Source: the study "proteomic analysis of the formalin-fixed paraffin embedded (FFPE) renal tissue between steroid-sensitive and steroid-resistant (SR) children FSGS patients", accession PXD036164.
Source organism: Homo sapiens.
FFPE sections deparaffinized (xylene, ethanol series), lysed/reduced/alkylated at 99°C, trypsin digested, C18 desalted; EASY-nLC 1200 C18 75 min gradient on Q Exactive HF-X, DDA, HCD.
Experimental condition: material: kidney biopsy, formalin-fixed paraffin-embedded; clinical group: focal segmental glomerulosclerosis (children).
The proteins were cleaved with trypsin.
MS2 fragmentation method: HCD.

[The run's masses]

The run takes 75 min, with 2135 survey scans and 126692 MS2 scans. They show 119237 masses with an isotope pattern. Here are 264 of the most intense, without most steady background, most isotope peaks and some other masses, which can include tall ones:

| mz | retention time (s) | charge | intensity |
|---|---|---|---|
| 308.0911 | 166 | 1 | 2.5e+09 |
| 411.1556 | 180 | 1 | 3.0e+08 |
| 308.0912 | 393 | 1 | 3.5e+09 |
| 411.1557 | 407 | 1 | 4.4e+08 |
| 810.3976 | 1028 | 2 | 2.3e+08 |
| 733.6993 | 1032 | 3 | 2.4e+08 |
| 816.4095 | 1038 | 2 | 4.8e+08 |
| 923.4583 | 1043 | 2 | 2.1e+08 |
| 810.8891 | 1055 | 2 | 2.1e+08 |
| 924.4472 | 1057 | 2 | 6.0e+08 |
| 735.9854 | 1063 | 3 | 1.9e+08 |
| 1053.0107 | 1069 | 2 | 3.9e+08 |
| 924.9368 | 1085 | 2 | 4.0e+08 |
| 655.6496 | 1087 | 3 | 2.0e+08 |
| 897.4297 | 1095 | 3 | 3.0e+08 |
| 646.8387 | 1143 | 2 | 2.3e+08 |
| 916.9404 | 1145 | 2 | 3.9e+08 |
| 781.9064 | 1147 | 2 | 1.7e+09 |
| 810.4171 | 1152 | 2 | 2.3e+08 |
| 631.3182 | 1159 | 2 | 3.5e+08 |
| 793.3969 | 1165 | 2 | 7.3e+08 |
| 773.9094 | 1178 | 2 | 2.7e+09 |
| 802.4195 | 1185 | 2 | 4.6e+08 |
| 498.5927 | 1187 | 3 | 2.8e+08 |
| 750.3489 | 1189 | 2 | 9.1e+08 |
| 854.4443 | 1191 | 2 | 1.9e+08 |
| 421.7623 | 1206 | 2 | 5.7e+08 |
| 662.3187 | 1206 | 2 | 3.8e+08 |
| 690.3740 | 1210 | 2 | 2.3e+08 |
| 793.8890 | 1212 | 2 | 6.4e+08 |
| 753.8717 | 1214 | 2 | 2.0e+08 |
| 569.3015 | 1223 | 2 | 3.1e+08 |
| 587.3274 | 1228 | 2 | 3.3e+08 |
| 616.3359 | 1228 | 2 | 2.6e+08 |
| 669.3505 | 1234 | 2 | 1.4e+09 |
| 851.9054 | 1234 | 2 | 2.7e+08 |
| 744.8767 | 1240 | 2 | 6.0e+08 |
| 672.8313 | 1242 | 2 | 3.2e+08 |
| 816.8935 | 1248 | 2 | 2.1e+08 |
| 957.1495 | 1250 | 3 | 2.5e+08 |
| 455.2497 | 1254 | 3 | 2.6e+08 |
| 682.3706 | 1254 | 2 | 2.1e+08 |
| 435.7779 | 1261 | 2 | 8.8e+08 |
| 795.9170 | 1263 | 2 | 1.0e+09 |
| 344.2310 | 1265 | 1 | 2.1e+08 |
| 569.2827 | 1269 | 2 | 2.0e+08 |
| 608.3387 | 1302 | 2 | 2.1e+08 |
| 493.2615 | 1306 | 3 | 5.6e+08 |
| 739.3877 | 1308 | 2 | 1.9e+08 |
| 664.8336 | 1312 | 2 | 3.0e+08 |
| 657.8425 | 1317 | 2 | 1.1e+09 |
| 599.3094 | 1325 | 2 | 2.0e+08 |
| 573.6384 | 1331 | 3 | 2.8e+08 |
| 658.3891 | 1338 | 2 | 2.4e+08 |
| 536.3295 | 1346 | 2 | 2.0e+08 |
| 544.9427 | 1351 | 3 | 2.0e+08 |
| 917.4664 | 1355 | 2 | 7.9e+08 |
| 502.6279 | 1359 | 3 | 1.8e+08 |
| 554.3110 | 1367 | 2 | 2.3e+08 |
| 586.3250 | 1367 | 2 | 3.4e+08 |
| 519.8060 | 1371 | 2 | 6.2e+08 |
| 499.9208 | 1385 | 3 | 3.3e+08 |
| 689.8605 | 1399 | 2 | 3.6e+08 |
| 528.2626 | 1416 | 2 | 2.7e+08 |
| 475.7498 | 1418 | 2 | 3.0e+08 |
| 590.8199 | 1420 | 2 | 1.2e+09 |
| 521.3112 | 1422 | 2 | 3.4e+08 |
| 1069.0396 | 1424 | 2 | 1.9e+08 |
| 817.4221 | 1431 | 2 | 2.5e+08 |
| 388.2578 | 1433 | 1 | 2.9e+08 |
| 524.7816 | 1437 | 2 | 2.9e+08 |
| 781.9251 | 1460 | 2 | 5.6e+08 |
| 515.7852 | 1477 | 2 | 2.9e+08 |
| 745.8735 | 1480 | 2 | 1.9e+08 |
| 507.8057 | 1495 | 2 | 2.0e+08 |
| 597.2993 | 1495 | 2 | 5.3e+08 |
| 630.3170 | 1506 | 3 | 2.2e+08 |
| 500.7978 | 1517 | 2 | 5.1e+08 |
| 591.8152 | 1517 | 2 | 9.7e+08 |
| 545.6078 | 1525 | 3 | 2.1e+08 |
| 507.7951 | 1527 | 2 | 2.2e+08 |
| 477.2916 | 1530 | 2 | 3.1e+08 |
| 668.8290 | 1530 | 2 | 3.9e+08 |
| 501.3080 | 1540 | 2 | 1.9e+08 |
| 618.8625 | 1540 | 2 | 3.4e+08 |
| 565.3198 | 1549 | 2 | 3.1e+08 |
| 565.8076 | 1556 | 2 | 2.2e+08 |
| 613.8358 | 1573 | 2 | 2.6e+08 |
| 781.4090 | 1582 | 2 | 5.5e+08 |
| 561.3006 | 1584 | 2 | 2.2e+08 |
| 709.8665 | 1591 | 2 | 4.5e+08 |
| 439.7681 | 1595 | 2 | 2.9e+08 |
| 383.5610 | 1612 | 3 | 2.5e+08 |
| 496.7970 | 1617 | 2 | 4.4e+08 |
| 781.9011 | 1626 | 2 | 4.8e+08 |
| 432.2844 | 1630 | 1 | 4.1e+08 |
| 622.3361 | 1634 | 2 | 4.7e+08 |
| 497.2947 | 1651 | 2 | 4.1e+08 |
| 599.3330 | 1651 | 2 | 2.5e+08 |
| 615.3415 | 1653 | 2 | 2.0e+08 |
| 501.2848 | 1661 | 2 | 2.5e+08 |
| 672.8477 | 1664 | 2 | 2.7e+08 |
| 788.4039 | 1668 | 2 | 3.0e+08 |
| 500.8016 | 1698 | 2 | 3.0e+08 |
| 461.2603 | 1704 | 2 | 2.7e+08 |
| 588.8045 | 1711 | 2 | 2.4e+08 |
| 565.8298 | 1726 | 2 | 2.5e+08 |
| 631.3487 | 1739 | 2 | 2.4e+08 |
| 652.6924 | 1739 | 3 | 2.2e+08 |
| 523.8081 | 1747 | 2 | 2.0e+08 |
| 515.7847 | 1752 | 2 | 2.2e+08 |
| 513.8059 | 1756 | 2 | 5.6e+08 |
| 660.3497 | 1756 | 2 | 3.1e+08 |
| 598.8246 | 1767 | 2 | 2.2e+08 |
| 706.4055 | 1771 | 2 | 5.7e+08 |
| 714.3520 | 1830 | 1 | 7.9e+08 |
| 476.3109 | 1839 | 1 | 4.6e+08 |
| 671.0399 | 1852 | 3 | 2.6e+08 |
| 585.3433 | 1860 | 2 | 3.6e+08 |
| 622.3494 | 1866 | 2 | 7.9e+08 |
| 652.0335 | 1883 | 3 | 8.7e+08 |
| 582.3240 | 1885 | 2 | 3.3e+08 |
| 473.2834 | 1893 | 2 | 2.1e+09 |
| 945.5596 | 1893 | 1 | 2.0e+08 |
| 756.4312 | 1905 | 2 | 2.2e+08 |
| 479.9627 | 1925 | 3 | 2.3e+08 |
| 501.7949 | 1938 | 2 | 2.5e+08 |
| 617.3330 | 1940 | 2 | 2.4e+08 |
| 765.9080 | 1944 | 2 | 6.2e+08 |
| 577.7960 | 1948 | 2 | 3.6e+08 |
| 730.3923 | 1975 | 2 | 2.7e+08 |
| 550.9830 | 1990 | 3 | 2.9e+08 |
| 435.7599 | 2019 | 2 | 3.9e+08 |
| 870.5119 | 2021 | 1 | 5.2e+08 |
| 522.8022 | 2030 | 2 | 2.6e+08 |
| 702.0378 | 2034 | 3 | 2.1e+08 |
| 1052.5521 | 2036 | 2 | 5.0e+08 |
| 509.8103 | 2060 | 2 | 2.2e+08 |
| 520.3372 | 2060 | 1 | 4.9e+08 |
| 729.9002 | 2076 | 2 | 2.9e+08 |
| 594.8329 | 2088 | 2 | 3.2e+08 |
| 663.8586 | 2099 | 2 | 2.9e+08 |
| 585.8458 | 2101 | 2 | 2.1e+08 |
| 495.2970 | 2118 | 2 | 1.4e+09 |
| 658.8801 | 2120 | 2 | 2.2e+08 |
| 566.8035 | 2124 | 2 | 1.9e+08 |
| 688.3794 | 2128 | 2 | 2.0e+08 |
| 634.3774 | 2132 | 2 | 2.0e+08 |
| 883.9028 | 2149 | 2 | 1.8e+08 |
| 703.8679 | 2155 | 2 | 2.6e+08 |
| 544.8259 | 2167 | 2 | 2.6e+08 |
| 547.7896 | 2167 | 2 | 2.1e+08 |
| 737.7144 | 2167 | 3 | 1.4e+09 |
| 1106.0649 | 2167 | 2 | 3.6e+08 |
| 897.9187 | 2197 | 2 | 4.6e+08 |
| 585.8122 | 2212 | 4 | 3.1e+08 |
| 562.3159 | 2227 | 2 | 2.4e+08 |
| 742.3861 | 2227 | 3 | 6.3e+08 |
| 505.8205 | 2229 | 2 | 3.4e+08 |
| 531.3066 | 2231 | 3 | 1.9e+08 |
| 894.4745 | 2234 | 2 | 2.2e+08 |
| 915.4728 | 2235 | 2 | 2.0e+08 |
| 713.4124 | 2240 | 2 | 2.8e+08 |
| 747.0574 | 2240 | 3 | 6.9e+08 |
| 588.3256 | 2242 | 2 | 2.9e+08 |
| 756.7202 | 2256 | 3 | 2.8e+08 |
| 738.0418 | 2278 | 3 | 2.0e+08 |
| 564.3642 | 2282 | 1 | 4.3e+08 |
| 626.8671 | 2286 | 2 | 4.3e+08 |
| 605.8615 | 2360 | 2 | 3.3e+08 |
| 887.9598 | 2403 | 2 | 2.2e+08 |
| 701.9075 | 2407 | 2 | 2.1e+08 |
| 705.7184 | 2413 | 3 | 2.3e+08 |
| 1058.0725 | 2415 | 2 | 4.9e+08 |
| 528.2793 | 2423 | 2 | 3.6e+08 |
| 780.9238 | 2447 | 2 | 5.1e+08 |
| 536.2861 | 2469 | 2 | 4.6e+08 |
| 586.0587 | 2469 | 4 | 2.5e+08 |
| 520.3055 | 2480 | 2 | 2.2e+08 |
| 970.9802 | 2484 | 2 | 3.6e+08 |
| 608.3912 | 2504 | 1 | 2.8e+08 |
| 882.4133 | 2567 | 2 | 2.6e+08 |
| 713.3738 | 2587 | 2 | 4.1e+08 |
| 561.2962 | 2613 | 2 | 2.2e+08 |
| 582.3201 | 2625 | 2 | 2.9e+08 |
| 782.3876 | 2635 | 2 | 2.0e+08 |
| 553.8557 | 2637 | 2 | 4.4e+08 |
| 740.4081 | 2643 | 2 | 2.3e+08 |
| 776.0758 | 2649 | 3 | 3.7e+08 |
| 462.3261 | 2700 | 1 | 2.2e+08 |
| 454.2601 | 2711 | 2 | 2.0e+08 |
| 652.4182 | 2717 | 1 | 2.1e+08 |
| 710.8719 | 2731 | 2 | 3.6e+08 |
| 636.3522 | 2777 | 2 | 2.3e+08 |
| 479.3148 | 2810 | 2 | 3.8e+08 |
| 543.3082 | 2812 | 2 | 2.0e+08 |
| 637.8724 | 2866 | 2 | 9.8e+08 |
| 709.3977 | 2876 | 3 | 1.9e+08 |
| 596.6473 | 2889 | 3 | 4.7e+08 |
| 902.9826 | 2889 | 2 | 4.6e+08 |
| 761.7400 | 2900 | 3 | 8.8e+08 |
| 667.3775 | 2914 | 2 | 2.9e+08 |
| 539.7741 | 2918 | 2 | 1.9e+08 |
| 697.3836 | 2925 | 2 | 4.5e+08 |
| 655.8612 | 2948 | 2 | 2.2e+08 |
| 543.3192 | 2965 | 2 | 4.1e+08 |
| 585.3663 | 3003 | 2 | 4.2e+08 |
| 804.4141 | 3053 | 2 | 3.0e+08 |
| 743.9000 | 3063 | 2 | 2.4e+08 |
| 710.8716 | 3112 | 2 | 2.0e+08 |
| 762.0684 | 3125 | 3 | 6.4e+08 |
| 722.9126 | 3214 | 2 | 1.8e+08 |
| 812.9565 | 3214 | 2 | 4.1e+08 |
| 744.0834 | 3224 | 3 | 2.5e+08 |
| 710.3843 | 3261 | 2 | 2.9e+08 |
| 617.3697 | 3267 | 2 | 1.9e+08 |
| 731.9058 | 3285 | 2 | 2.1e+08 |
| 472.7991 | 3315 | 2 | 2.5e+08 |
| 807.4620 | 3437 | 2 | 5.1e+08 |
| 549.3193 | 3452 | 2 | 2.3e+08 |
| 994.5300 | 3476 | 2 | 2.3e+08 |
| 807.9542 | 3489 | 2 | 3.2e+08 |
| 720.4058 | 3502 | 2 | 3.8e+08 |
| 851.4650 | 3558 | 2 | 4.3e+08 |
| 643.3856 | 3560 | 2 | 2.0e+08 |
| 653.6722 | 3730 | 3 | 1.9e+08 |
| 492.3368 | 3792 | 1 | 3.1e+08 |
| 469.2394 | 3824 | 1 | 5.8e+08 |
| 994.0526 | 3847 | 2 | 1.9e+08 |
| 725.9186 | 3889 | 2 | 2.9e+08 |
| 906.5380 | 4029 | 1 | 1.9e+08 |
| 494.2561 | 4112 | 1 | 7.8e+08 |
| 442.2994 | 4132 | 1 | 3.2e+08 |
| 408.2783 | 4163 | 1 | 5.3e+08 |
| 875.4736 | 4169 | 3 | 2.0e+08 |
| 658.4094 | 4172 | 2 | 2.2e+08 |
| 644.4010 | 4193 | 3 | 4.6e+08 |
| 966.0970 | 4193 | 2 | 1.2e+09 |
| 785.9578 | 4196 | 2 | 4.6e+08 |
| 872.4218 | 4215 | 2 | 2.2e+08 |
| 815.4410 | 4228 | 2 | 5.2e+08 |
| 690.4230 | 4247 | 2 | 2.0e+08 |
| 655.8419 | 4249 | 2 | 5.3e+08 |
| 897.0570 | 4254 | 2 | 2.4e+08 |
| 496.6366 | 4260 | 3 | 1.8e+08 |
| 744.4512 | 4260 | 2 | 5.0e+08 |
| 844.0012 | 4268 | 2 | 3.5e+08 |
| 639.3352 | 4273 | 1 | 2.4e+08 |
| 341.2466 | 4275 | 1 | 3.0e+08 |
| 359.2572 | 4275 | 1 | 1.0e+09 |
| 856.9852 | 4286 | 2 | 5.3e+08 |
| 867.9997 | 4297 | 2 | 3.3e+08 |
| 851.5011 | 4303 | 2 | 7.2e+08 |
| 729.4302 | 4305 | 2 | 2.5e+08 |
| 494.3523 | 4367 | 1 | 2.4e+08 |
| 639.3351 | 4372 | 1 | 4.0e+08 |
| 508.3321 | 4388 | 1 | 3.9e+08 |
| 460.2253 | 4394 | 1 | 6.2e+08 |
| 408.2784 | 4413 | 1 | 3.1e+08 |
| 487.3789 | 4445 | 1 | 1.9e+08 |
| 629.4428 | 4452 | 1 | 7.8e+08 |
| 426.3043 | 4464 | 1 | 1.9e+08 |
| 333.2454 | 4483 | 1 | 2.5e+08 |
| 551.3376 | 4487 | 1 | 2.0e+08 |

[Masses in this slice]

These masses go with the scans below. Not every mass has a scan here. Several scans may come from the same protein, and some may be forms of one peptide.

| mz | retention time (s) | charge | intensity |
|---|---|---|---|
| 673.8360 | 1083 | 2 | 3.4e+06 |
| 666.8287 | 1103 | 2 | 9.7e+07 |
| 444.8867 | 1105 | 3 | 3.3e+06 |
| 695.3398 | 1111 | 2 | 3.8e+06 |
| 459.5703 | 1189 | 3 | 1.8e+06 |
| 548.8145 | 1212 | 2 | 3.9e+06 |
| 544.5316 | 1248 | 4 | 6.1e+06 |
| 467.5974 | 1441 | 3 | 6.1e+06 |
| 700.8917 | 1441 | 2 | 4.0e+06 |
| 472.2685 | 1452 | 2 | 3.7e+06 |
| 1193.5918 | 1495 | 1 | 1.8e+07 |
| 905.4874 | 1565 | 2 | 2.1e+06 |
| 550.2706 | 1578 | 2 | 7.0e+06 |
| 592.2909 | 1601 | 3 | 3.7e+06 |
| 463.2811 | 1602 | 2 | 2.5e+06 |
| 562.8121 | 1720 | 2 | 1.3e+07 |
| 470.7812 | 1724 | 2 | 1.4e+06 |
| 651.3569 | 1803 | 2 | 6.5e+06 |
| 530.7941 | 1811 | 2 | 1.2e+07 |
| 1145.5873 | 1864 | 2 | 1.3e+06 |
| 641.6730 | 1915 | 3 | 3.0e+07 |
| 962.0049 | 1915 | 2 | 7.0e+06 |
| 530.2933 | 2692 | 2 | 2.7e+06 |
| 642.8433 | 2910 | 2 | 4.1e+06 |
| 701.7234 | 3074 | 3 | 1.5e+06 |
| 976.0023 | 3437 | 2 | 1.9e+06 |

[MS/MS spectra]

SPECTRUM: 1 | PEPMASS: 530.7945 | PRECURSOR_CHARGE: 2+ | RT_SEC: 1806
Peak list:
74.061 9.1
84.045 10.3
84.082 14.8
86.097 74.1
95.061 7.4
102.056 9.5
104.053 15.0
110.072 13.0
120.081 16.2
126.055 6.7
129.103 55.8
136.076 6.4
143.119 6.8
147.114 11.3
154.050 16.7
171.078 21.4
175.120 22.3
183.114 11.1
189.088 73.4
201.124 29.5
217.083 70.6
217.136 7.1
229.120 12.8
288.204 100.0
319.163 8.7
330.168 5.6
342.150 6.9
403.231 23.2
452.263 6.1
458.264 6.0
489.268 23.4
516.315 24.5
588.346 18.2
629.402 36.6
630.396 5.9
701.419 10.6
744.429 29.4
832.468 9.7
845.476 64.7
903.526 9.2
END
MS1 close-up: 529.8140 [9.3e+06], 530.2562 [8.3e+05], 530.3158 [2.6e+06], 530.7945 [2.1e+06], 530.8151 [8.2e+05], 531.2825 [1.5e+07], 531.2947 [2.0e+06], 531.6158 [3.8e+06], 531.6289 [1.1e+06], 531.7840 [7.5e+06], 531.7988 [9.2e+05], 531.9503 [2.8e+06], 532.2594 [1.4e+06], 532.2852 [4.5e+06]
Labelled peaks:
147.114  y1 +K
319.163  y3 +GD
489.268  y5 +GI
588.346  y6 +V
701.419  y7 +L
832.468  y8 +M
229.120  b2 +EV
129.103  y1-H2O
342.150  b3-H2O
102.056  a1
201.124  a2
84.045  immonium E-H2O
84.082  immonium K-NH3
86.097  immonium L/I
104.053  immonium M
Candidates, best first:
1) EVMLVGIGDK	high, 99%

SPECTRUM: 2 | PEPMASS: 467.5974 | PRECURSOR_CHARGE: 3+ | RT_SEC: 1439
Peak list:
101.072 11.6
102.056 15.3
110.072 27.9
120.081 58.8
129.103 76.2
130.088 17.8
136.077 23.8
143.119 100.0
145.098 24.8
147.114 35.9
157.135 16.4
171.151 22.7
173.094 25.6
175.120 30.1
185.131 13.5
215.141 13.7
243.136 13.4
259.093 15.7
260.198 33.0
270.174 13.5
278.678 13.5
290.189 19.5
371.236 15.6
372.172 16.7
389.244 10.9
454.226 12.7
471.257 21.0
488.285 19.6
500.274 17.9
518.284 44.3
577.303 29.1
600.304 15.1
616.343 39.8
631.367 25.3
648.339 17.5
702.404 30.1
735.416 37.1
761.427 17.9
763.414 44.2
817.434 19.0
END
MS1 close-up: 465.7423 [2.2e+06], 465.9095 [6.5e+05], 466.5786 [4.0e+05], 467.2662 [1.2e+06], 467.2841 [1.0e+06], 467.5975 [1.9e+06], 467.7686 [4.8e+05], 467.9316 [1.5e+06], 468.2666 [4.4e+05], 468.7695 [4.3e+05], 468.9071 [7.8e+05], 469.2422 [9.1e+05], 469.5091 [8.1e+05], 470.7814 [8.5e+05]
Labelled peaks:
147.114  y1 +K
260.198  y2 +L
389.244  y3 +E
518.284  y4 +E
631.367  y5 +L
702.404  y6 +A
817.434  y7 +D
471.257  b4
129.103  y1-H2O
130.088  y1-NH3
500.274  y4-H2O
454.226  b4-NH3
102.056  immonium E
Candidates, best first:
1) VKENIDALEELK	high, 99%

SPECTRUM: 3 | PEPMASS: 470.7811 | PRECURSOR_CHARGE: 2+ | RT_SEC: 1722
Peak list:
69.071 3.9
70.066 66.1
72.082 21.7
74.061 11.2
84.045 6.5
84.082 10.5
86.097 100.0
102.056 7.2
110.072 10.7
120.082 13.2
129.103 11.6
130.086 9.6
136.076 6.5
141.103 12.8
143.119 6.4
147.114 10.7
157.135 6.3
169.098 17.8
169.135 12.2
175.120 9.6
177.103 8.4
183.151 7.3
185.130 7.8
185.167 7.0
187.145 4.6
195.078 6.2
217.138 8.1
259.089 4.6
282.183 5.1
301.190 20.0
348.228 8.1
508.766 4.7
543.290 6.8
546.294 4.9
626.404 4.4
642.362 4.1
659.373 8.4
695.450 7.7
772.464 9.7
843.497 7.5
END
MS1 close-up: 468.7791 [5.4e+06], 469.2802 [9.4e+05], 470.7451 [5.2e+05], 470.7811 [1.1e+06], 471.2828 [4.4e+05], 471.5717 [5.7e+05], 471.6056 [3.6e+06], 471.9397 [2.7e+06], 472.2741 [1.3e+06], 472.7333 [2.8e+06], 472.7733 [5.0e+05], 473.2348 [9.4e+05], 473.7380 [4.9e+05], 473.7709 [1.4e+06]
Labelled peaks:
175.120  y1 +R
546.294  y4 +ELE
659.373  y5 +L
772.464  y6 +L
843.497  y7 +A
169.098  b2 +PA
282.183  b3 +L
141.103  a2
157.135  int. AL-CO
185.130  int. AL
70.066  immonium P
84.045  immonium E-H2O
86.097  immonium L/I
102.056  immonium E
Candidates, best first:
1) PALLELER	high, 98%

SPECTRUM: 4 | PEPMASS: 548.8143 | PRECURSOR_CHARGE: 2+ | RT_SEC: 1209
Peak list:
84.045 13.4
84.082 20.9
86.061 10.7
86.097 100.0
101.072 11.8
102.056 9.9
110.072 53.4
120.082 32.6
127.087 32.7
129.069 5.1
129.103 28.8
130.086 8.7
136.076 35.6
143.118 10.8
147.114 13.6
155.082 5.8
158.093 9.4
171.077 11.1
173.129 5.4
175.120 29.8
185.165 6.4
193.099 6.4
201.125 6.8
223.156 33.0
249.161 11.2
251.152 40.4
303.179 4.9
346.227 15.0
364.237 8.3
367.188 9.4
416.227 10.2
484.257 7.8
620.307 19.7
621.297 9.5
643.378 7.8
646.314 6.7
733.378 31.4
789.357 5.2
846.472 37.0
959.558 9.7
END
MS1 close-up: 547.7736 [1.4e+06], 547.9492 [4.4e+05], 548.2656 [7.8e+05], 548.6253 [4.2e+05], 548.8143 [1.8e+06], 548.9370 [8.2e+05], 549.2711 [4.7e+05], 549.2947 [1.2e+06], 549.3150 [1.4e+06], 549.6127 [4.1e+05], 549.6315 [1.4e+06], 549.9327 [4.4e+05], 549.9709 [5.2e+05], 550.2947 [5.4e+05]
Labelled peaks:
175.120  y1 +R
620.307  y6
846.472  y8 +LI
959.558  y9 +L
251.152  b2 +HL
364.237  b3 +L
158.093  y1-NH3
346.227  b3-H2O
223.156  a2
86.097  immonium L/I
110.072  immonium H
Candidates, best first:
1) HLLIGVSSDR	high, 99%

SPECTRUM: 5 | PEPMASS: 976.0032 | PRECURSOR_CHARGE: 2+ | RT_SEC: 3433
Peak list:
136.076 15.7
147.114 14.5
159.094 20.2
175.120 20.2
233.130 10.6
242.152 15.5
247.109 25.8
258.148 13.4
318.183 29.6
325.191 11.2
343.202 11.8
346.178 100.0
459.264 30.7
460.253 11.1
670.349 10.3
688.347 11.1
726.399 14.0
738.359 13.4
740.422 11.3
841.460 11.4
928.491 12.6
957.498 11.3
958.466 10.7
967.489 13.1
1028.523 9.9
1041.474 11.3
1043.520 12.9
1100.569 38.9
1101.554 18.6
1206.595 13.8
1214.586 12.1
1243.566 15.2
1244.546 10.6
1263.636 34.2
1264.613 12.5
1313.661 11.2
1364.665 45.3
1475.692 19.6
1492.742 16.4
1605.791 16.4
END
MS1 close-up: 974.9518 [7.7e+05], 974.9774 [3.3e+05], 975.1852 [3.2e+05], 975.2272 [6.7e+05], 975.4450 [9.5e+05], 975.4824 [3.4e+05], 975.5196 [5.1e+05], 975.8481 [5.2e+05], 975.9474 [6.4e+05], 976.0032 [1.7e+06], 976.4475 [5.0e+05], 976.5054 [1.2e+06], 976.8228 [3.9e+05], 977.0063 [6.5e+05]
Labelled peaks:
147.114  y1 +K
928.491  y8
1043.520  y9 +D
1100.569  y10 +G
1263.636  y11 +Y
1364.665  y12 +T
1492.742  y13 +Q
1605.791  y14 +L
247.109  b2 +(fo)-FA
346.178  b3 +V
459.264  b4 +L
258.148  y2-H2O
1475.692  y13-NH3
738.359  y13-NH3++
670.349  b6-H2O
318.183  a3
967.489  precursor-NH3++
242.152  int. LQ
325.191  int. LQT-H2O
343.202  int. LQT
136.076  immonium Y
Candidates, best first:
1) (fo)-FAVLQTYGDTTHTLVEK	fairly high, 85%

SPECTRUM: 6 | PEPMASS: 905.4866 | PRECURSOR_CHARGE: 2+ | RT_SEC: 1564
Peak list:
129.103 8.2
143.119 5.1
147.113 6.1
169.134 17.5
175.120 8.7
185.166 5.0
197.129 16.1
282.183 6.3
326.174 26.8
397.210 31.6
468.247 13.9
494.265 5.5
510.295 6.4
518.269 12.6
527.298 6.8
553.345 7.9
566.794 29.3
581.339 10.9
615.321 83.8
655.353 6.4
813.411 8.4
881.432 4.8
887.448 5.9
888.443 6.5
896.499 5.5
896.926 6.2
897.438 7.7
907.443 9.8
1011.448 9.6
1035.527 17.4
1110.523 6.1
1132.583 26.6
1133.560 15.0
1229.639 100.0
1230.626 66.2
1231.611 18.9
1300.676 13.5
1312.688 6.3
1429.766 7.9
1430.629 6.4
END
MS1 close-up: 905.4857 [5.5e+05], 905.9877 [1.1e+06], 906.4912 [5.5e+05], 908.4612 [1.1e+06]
Labelled peaks:
175.120  y1 +R
527.298  y5
655.353  y7 +GA
1035.527  y11
518.269  y11++
1132.583  y12 +P
566.794  y12++
1229.639  y13 +P
615.321  y13++
1300.676  y14 +A
813.411  y17++ +PVE
282.183  b3 +ALP
510.295  b5 +VE
581.339  b6 +A
169.134  int. PV-CO
197.129  int. PV
326.174  int. PVE
397.210  int. PVEA
494.265  int. PVEAP
Candidates, best first:
1) ALPVEAPPPGPEGAPSAPR	high, 99%

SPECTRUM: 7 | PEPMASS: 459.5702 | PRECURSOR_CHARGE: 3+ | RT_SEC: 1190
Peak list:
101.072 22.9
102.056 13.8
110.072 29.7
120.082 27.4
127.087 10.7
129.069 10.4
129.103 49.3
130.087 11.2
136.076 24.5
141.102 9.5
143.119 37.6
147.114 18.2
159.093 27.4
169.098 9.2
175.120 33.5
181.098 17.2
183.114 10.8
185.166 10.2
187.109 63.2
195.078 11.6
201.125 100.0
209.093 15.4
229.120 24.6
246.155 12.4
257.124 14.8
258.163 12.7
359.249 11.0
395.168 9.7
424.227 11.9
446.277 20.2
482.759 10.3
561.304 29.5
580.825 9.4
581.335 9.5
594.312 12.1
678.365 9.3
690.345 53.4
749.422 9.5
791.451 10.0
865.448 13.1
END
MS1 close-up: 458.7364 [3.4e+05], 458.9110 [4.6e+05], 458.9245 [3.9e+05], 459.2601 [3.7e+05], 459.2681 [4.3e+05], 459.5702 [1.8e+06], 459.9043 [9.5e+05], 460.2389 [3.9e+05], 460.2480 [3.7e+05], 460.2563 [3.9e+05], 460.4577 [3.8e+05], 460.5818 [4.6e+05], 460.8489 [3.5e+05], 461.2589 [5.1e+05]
Labelled peaks:
147.114  y1 +K
865.448  y7
482.759  y8++ +V
129.103  y1-H2O
130.087  y1-NH3
187.109  y2-NH3
424.227  y7-H2O++
209.093  b2-H2O
395.168  b3-H2O
102.056  a1
101.072  immonium Q
120.082  immonium F
159.093  immonium W
Candidates, best first:
1) EPWVEQDK(me)FGK	very low, 20%
2) EPWVE(me)QDKFGK	very low, 10%
3) EPWVEQD(me)KFGK	very low, 5%
The fragments leave the site open.

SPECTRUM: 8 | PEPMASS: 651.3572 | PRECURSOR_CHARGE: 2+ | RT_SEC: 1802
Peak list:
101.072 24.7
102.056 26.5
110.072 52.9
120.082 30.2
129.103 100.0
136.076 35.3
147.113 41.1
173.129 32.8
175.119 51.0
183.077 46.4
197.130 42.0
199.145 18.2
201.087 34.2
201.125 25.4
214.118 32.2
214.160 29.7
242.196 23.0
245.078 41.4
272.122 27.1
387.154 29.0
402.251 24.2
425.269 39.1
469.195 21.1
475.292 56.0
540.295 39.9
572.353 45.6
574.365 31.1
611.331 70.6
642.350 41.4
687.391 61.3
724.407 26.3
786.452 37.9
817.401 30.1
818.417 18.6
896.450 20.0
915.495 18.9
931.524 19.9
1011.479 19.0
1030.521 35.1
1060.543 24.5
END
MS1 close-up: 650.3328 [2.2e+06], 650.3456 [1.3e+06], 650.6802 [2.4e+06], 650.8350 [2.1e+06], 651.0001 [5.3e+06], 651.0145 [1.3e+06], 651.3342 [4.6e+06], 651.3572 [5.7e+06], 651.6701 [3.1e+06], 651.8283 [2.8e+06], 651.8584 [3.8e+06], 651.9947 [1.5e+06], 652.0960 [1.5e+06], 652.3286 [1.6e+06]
Labelled peaks:
147.113  y1 +K
475.292  y4 +SLQ
574.365  y5 +V
931.524  y8 +DEL
1060.543  y9 +E
129.103  y1-H2O
469.195  b4-NH3
896.450  b8-H2O
101.072  a1
214.160  a2
642.350  precursor-H2O++
102.056  immonium E
Candidates, best first:
1) QLEDELVSLQK	high, 99%

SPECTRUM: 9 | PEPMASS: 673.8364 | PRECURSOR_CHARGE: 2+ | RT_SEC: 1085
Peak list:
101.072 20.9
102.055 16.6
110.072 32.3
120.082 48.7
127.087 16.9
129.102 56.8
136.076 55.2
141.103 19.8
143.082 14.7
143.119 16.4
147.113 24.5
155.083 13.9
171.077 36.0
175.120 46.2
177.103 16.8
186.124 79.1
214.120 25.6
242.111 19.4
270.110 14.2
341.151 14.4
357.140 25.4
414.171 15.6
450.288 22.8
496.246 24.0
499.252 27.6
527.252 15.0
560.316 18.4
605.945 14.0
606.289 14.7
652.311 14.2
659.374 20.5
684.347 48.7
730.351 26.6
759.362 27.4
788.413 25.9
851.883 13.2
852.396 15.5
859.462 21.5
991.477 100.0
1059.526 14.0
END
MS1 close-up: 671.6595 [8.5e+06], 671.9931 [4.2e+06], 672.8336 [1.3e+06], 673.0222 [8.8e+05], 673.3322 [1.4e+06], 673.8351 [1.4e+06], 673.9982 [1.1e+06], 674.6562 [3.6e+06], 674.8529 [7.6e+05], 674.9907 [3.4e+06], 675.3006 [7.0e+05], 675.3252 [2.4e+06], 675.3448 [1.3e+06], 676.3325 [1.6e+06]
Labelled peaks: nothing assigned
Candidates, best first: no peptide assigned

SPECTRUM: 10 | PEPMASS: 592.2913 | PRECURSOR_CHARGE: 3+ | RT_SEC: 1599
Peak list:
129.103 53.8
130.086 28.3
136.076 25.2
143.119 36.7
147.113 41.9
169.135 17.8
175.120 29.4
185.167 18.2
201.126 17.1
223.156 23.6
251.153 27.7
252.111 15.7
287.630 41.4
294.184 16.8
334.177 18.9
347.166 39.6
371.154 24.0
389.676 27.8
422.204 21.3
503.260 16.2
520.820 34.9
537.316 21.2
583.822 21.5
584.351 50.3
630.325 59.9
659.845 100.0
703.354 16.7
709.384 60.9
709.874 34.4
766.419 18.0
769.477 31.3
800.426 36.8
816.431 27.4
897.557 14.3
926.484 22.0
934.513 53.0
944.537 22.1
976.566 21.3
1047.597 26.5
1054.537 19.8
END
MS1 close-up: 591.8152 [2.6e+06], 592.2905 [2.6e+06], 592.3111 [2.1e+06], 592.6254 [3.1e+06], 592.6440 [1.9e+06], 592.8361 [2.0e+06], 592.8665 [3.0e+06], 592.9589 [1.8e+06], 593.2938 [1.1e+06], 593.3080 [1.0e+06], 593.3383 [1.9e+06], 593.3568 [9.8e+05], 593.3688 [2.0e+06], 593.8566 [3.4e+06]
Labelled peaks:
147.113  y1 +K
294.184  y2 +F
926.484  y8
1054.537  y10 +GA
252.111  b2 +HN
287.630  b5++ +HQG
389.676  b7++ +FG
129.103  y1-H2O
130.086  y1-NH3
371.154  b3-H2O
Candidates, best first:
1) HNHQGFGAGNFNSLFK	fairly high, 90%

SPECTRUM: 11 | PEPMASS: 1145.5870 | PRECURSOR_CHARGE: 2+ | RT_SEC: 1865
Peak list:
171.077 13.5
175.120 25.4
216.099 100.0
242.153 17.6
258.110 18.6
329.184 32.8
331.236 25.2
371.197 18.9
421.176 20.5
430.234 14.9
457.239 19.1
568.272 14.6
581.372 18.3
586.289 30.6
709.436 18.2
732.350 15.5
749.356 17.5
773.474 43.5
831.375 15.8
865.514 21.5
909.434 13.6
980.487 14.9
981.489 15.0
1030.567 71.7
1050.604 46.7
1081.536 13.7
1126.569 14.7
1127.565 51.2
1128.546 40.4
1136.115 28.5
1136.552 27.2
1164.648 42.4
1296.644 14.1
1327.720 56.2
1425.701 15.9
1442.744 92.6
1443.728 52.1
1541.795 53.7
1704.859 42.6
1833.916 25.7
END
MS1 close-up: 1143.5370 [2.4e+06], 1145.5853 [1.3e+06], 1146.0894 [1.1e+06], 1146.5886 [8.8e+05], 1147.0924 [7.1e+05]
Labelled peaks:
331.236  y3 +ALK
581.372  y5 +HI
709.436  y6 +Q
865.514  y8 +GV
1050.604  y11 +GGA
1164.648  y12 +N
1327.720  y13 +Y
1442.744  y14 +D
1541.795  y15 +V
1704.859  y16 +Y
1833.916  y17 +E
981.489  y18++ +Q
216.099  b2 +SQ
329.184  b3 +I
457.239  b4 +Q
586.289  b5 +E
749.356  b6 +Y
1425.701  y14-NH3
568.272  b5-H2O
831.375  b7-NH3
1136.552  precursor-H2O++
242.153  int. QI
258.110  int. QE
Candidates, best first:
1) SQIQEYVDYNGGAGVQHIALK	high, 99%

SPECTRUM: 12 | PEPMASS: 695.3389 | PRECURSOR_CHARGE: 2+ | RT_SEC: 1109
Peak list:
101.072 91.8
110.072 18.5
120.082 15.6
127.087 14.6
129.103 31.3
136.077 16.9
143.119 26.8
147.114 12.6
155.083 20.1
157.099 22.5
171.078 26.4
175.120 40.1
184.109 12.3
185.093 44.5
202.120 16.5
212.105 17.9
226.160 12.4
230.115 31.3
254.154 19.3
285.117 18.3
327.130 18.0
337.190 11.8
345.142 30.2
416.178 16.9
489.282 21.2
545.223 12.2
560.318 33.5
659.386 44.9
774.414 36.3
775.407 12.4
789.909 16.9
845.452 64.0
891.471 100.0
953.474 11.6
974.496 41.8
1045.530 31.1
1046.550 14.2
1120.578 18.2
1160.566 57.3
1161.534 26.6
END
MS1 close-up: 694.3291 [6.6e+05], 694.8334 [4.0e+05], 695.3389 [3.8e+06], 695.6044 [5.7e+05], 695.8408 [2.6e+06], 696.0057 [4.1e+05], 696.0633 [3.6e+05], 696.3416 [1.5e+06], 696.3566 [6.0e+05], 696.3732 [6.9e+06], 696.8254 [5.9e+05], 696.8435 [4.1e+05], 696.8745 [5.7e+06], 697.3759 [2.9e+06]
Labelled peaks:
175.120  y1 +R
489.282  y4 +SLN
560.318  y5 +A
659.386  y6 +V
774.414  y7 +D
845.452  y8 +A
974.496  y9 +E
1045.530  y10 +A
1160.566  y11 +D
230.115  b2 +(cam)-AT
345.142  b3 +D
416.178  b4 +A
545.223  b5 +E
212.105  b2-H2O
327.130  b3-H2O
101.072  a1
202.120  a2
Candidates, best first:
1) (cam)-ATDAEADVASLNR	medium, 70%

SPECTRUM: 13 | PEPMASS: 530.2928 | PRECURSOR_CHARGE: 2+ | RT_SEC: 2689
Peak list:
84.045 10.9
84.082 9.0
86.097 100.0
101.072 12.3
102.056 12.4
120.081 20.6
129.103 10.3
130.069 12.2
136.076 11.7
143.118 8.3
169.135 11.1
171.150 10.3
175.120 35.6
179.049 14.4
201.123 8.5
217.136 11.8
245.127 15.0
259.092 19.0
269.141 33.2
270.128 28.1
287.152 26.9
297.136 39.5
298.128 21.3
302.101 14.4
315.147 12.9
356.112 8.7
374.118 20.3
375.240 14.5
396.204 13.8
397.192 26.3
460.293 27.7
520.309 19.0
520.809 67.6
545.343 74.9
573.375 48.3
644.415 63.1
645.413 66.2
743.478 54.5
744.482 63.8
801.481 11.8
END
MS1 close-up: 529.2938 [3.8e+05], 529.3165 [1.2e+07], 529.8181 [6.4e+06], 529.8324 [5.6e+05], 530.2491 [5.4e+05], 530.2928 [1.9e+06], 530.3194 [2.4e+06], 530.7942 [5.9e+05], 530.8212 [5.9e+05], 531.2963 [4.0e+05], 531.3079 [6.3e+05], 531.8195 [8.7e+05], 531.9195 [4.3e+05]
Labelled peaks:
175.120  y1 +R
460.293  y4 +TAI
573.375  y5 +I
801.481  y7 +DI
259.092  b2 +(fo)-TE
374.118  b3 +D
356.112  b3-H2O
102.056  a1
84.045  immonium E-H2O
86.097  immonium L/I
Candidates, best first:
1) (fo)-TEDIITAIR	medium, 70%
2) T(fo)EDIITAIR	very low, 5%
The fragments leave the site open.

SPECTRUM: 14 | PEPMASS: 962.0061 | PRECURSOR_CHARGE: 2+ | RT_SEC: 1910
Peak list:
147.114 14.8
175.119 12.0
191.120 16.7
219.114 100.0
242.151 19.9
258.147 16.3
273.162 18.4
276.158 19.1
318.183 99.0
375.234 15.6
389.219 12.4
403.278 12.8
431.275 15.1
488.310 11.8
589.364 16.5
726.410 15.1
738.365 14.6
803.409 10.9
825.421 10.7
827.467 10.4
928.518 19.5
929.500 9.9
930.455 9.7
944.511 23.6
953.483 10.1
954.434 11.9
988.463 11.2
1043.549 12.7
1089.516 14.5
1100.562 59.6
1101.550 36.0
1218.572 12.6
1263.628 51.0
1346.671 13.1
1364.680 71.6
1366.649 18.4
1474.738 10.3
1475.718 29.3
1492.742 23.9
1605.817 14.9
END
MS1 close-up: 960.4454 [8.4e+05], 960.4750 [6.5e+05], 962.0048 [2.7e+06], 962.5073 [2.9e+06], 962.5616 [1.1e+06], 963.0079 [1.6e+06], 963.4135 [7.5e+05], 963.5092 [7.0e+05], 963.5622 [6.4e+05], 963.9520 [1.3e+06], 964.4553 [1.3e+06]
Compared with scan 5, this peptide measures about 27.99 Da lighter. The peaks in common include scan 5's y1, y10, y11, y12, y13 and y14. Moved by the same mass: scan 5's b2 to 219.114, b3 to 318.183.
Labelled peaks:
147.114  y1 +K
276.158  y2 +E
488.310  y4 +LV
589.364  y5 +T
726.410  y6 +H
827.467  y7 +T
928.518  y8 +T
1043.549  y9 +D
1100.562  y10 +G
1263.628  y11 +Y
1364.680  y12 +T
1492.742  y13 +Q
1605.817  y14 +L
803.409  y14++
219.114  b2 +FA
318.183  b3 +V
258.147  y2-H2O
1346.671  y12-H2O
1474.738  y13-H2O
1475.718  y13-NH3
738.365  y13-NH3++
191.120  a2
953.483  precursor-NH3++
242.151  int. LQ
Candidates, best first:
1) FAVLQTYGDTTHTLVEK	high, 99%

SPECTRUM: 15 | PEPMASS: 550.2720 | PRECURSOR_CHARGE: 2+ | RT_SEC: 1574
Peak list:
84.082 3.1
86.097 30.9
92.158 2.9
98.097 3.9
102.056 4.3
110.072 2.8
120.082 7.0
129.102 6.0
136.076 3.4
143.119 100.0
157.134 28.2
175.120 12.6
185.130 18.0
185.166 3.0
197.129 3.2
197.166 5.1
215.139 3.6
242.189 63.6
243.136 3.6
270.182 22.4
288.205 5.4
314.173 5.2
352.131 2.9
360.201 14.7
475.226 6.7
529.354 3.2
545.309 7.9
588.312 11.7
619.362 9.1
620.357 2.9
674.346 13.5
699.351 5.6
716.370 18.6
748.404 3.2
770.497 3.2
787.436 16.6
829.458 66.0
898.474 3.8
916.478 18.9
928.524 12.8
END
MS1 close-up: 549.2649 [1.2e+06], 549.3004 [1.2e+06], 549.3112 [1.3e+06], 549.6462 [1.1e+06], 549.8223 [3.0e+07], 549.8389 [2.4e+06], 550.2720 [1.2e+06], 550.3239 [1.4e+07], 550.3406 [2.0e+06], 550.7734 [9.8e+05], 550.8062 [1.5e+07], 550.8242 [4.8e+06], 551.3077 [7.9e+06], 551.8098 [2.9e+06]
Labelled peaks:
175.120  y1 +R
619.362  y5
748.404  y6 +E
352.131  b3 +M(ox)GF
86.097  immonium L/I
102.056  immonium E
120.082  immonium F
136.076  immonium Y
Candidates, best first:
1) M(ox)GFEPLAYR	fairly high, 90%

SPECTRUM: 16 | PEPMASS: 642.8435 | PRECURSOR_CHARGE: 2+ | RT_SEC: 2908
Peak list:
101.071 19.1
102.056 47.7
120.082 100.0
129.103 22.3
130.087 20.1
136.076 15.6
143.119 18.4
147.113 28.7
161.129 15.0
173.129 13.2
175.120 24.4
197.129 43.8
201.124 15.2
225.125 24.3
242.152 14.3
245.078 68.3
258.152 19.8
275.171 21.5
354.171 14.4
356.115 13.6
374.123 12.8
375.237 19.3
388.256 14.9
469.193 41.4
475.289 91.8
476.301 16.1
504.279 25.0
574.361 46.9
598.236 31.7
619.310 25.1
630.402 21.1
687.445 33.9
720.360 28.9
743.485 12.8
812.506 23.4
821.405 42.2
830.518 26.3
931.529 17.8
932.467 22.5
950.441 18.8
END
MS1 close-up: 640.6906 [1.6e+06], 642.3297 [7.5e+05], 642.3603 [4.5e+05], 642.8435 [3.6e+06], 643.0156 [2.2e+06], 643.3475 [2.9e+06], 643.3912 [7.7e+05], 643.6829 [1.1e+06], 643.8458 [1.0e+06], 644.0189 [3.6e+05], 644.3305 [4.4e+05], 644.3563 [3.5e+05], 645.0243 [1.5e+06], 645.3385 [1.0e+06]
Relative to scan 8, this peptide measures about 17.03 Da lighter. Recurring here: that scan's y1, y4 and y5.
Labelled peaks:
147.113  y1 +K
275.171  y2 +Q
388.256  y3 +L
475.289  y4 +S
574.361  y5 +V
687.445  y6 +L
225.125  b2 +(pyro)-QL
354.171  b3 +E
469.193  b4 +D
598.236  b5 +E
129.103  y1-H2O
130.087  y1-NH3
197.129  a2
374.123  int. EDE
101.071  immonium Q
102.056  immonium E
Candidates, best first:
1) (pyro)-QLEDELVSLQK	high, 99%

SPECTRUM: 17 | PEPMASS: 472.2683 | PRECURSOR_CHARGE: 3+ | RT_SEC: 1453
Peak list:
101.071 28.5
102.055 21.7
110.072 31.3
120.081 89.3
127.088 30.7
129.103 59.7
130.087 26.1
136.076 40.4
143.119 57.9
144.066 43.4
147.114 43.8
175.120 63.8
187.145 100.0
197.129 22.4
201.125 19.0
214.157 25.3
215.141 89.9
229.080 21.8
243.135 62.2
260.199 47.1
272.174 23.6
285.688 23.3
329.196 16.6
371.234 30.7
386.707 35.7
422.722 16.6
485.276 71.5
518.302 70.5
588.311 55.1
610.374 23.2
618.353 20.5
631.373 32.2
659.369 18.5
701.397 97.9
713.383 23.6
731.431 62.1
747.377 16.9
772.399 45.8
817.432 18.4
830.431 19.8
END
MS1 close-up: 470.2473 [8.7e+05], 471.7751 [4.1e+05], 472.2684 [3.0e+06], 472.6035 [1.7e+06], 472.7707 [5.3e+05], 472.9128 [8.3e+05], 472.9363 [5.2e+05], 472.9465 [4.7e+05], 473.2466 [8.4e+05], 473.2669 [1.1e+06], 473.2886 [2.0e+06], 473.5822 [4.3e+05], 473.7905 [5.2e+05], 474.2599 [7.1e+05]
Relative to scan 2, this peptide measures about 14.01 Da heavier. The peaks in common include that scan's y1, y2, y5 and y7. Shifted by that mass: that scan's b4 to 485.276.
Labelled peaks:
147.114  y1 +K
260.199  y2 +L
631.373  y5 +LEE
817.432  y7 +DA
371.234  b3 +VK(me)E
485.276  b4 +N
243.135  b4++
713.383  b6 +ID
129.103  y1-H2O
130.087  y1-NH3
102.055  immonium E
Candidates, best first:
1) VK(me)ENIDALEELK	low, 60%
2) VKE(me)NIDALEELK	very low, 25%
The fragments leave the site open.

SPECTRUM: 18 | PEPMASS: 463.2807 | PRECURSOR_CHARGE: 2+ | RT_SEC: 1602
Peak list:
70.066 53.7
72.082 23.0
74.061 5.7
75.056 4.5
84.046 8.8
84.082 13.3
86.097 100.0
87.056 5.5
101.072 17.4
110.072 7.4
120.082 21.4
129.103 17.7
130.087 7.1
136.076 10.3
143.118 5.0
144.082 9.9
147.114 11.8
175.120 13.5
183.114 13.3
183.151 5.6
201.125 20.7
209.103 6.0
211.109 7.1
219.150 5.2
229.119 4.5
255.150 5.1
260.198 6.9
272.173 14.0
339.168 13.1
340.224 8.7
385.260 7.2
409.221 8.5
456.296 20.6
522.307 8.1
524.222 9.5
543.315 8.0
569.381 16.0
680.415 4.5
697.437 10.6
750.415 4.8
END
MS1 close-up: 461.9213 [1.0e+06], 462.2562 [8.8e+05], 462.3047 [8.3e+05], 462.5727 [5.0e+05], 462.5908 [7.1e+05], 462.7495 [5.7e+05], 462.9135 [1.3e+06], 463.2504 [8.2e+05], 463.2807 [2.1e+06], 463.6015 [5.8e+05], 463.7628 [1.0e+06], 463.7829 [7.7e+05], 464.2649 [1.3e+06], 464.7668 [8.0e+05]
Labelled peaks:
175.120  y1 +R
272.173  y2 +P
385.260  y3 +L
456.296  y4 +A
569.381  y5 +L
697.437  y6 +Q
229.119  b2 +EV
255.150  y2-NH3
680.415  y6-NH3
211.109  b2-H2O
339.168  b3-H2O
201.125  a2
70.066  immonium P
72.082  immonium V
84.046  immonium E-H2O
86.097  immonium L/I
101.072  immonium Q
Candidates, best first:
1) EVQLALPR	high, 99%
Further peaks fit a co-eluting peptide: AHSNNIDIISFR, charge 3, m/z 462.91; its peaks: b2 209.103, y3 409.221, y4 522.307, b5 524.222, y6 750.415

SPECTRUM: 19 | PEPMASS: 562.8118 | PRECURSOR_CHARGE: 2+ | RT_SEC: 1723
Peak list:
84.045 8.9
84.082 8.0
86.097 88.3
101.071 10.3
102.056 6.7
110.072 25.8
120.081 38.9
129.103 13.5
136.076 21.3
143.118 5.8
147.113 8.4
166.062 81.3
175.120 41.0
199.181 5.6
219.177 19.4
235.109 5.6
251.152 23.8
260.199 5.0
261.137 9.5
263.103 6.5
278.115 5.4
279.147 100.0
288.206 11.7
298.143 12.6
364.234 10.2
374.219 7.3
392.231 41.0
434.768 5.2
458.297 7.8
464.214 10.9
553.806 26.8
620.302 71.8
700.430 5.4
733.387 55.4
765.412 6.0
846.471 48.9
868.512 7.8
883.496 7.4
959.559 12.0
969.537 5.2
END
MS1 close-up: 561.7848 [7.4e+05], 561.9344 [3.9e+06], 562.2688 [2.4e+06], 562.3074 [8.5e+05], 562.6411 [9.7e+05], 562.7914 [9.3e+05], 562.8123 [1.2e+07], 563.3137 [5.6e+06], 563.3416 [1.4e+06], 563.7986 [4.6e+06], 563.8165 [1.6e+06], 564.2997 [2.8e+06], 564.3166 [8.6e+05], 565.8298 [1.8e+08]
Relative to scan 4, the neutral mass is about 27.99 Da heavier. The peaks in common include scan 4's y1, y6, y8 and y9. Moved by the same mass: scan 4's b2 to 279.147, b3 to 392.231.
Labelled peaks:
175.120  y1 +R
464.214  y4 +SSD
620.302  y6 +GV
733.387  y7 +I
846.471  y8 +L
959.559  y9 +L
166.062  b1 +(fo)-H
279.147  b2 +L
392.231  b3 +L
261.137  b2-H2O
374.219  b3-H2O
251.152  a2
364.234  a3
553.806  precursor-H2O++
86.097  immonium L/I
110.072  immonium H
Candidates, best first:
1) (fo)-HLLIGVSSDR	fairly high, 90%

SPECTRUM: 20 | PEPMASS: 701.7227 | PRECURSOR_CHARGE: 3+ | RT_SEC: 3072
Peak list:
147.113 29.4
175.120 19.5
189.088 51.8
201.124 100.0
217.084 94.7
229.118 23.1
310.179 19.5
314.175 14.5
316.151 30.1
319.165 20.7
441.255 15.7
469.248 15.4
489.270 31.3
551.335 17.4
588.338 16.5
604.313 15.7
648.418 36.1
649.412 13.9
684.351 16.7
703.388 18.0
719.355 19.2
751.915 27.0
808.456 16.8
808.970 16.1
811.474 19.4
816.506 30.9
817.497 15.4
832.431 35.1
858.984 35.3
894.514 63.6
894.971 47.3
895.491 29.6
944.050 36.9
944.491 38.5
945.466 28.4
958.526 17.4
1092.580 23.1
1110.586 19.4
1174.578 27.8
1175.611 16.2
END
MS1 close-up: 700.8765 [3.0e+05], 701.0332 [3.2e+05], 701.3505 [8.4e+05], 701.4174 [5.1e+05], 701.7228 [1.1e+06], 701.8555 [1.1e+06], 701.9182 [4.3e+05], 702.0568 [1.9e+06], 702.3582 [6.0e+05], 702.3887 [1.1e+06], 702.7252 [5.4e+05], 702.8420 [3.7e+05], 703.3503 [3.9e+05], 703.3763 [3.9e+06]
Labelled peaks:
147.113  y1 +K
319.165  y3 +GD
489.270  y5 +GI
588.338  y6 +V
751.915  y15++
808.456  y16++ +L
858.984  y17++ +T
894.514  y18++ +A
944.050  y19++ +V
217.084  b2 +SE
316.151  b3 +V
684.351  b7-H2O
189.088  a2
201.124  int. EV-CO
229.118  int. EV
Candidates, best first:
1) SEVATLTAAGK(me)EVMLVGIGDK	very low, 25%
2) SEVATLTAAGKE(me)VMLVGIGDK	very low, 10%
The fragments leave the site open.

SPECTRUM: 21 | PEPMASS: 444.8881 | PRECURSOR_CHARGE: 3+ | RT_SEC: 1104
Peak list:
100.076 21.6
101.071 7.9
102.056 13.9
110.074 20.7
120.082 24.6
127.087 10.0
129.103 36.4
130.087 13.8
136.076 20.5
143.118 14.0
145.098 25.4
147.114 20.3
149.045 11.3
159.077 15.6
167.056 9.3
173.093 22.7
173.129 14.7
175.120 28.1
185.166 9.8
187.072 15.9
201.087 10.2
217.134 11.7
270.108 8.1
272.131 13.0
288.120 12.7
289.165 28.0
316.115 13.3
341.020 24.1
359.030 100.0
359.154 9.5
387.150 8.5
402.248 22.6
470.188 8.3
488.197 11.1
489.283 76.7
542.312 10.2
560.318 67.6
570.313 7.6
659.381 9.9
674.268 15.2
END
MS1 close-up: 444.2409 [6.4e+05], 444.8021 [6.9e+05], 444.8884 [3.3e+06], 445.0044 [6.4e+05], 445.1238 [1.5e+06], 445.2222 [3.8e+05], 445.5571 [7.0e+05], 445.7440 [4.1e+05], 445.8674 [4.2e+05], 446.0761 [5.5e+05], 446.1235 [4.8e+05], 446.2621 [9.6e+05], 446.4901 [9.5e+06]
Labelled peaks:
175.120  y1 +R
289.165  y2 +N
402.248  y3 +L
489.283  y4 +S
560.318  y5 +A
659.381  y6 +V
173.093  b2 +AT
288.120  b3 +D
359.154  b4 +A
488.197  b5 +E
674.268  b7 +AD
272.131  y2-NH3
542.312  y5-H2O
270.108  b3-H2O
470.188  b5-H2O
145.098  a2
159.077  int. AS
187.072  int. DA
201.087  int. AE
316.115  int. DAE
387.150  int. DAEA
102.056  immonium E
Candidates, best first:
1) ATDAEADVASLNR	high, 99%

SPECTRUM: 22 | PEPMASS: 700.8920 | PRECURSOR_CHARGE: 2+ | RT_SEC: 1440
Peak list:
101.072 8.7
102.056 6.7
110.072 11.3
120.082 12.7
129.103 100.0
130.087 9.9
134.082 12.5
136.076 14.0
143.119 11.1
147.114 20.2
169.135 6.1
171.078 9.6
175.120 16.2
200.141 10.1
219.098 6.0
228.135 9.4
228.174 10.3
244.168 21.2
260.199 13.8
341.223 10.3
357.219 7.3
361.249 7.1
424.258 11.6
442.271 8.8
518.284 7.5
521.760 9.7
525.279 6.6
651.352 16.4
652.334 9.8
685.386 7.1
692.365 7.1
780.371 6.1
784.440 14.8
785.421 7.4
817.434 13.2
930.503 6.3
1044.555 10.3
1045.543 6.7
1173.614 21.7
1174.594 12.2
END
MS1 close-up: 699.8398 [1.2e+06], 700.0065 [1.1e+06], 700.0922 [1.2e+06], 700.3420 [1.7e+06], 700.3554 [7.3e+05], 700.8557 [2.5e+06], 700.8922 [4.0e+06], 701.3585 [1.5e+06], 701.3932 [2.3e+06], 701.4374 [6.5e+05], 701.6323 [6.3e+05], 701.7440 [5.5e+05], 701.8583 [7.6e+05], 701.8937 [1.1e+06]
The same neutral mass as scan 2, in a different charge state and at about the same time. The peaks in common include that scan's y1, y2, y4 and y7.
Labelled peaks:
147.114  y1 +K
260.199  y2 +L
518.284  y4 +EE
817.434  y7 +DAL
930.503  y8 +I
1044.555  y9 +N
1173.614  y10 +E
651.352  y11++ +K
228.174  b2 +VK
357.219  b3 +E
129.103  y1-H2O
130.087  y1-NH3
685.386  y6-NH3
692.365  precursor-NH3++
102.056  immonium E
Candidates, best first:
1) VKENIDALEELK	high, 99%

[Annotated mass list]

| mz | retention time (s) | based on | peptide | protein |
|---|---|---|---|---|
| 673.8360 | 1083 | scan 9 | unknown | - |
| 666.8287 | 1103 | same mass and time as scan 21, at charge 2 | ATDAEADVASLNR | TPM1 (or a close relative) |
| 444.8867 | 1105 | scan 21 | ATDAEADVASLNR | TPM1 (or a close relative) |
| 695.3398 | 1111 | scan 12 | (cam)-ATDAEADVASLNR (uncertain) | TPM1 (or a close relative), if the peptide is right |
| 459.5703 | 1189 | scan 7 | EPWVEQDK(me)FGK (only a guess) | HPD, if the peptide is right |
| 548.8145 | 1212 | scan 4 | HLLIGVSSDR | ATP5F1C |
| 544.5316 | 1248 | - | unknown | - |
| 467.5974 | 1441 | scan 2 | VKENIDALEELK | HPD |
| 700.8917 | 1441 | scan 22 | VKENIDALEELK | HPD |
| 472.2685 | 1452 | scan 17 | VK(me)ENIDALEELK (site uncertain) | HPD |
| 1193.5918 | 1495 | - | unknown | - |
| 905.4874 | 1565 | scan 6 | ALPVEAPPPGPEGAPSAPR | SELENOO |
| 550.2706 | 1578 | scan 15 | M(ox)GFEPLAYR | HPD |
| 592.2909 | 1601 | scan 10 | HNHQGFGAGNFNSLFK | HPD |
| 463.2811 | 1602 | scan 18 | EVQLALPR | SIGIRR |
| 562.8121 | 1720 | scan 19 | (fo)-HLLIGVSSDR | ATP5F1C |
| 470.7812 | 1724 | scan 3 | PALLELER | PPP1R12C |
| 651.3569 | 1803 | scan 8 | QLEDELVSLQK | TPM1 |
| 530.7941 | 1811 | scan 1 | EVMLVGIGDK | ATP5F1C |
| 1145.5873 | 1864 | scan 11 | SQIQEYVDYNGGAGVQHIALK | HPD |
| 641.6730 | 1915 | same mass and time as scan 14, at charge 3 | FAVLQTYGDTTHTLVEK | HPD |
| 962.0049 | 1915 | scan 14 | FAVLQTYGDTTHTLVEK | HPD |
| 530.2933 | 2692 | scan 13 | (fo)-TEDIITAIR (uncertain) | HPD, if the peptide is right |
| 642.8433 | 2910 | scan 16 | (pyro)-QLEDELVSLQK | TPM1 |
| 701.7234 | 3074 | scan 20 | SEVATLTAAGK(me)EVMLVGIGDK (only a guess) | ATP5F1C, if the peptide is right |
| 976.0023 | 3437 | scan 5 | (fo)-FAVLQTYGDTTHTLVEK | HPD |

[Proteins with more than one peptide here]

- Scans 1, 4 and 19: 2 peptides of ATP synthase F(1) complex subunit gamma, mitochondrial (ATP5F1C, P36542). These scans cover residues 91-100 and 127-136 of its 298 residues. Scan 20 may belong here too.
- Scans 2, 5, 10, 11, 14, 15, 17 and 22: 5 peptides of 4-hydroxyphenylpyruvate dioxygenase (HPD, P32754). These scans cover residues 40-48, 133-149, 250-270, 310-321 and 354-369 of its 393 residues. Scans 7 and 13 may belong here too.
- Scans 8, 16 and 21: 2 peptides of Tropomyosin alpha-1 chain (TPM1, P09493). These scans cover residues 38-48 and 78-90 of its 284 residues. 1 of the peptides could also come from a close relative. Scan 12 may belong here too.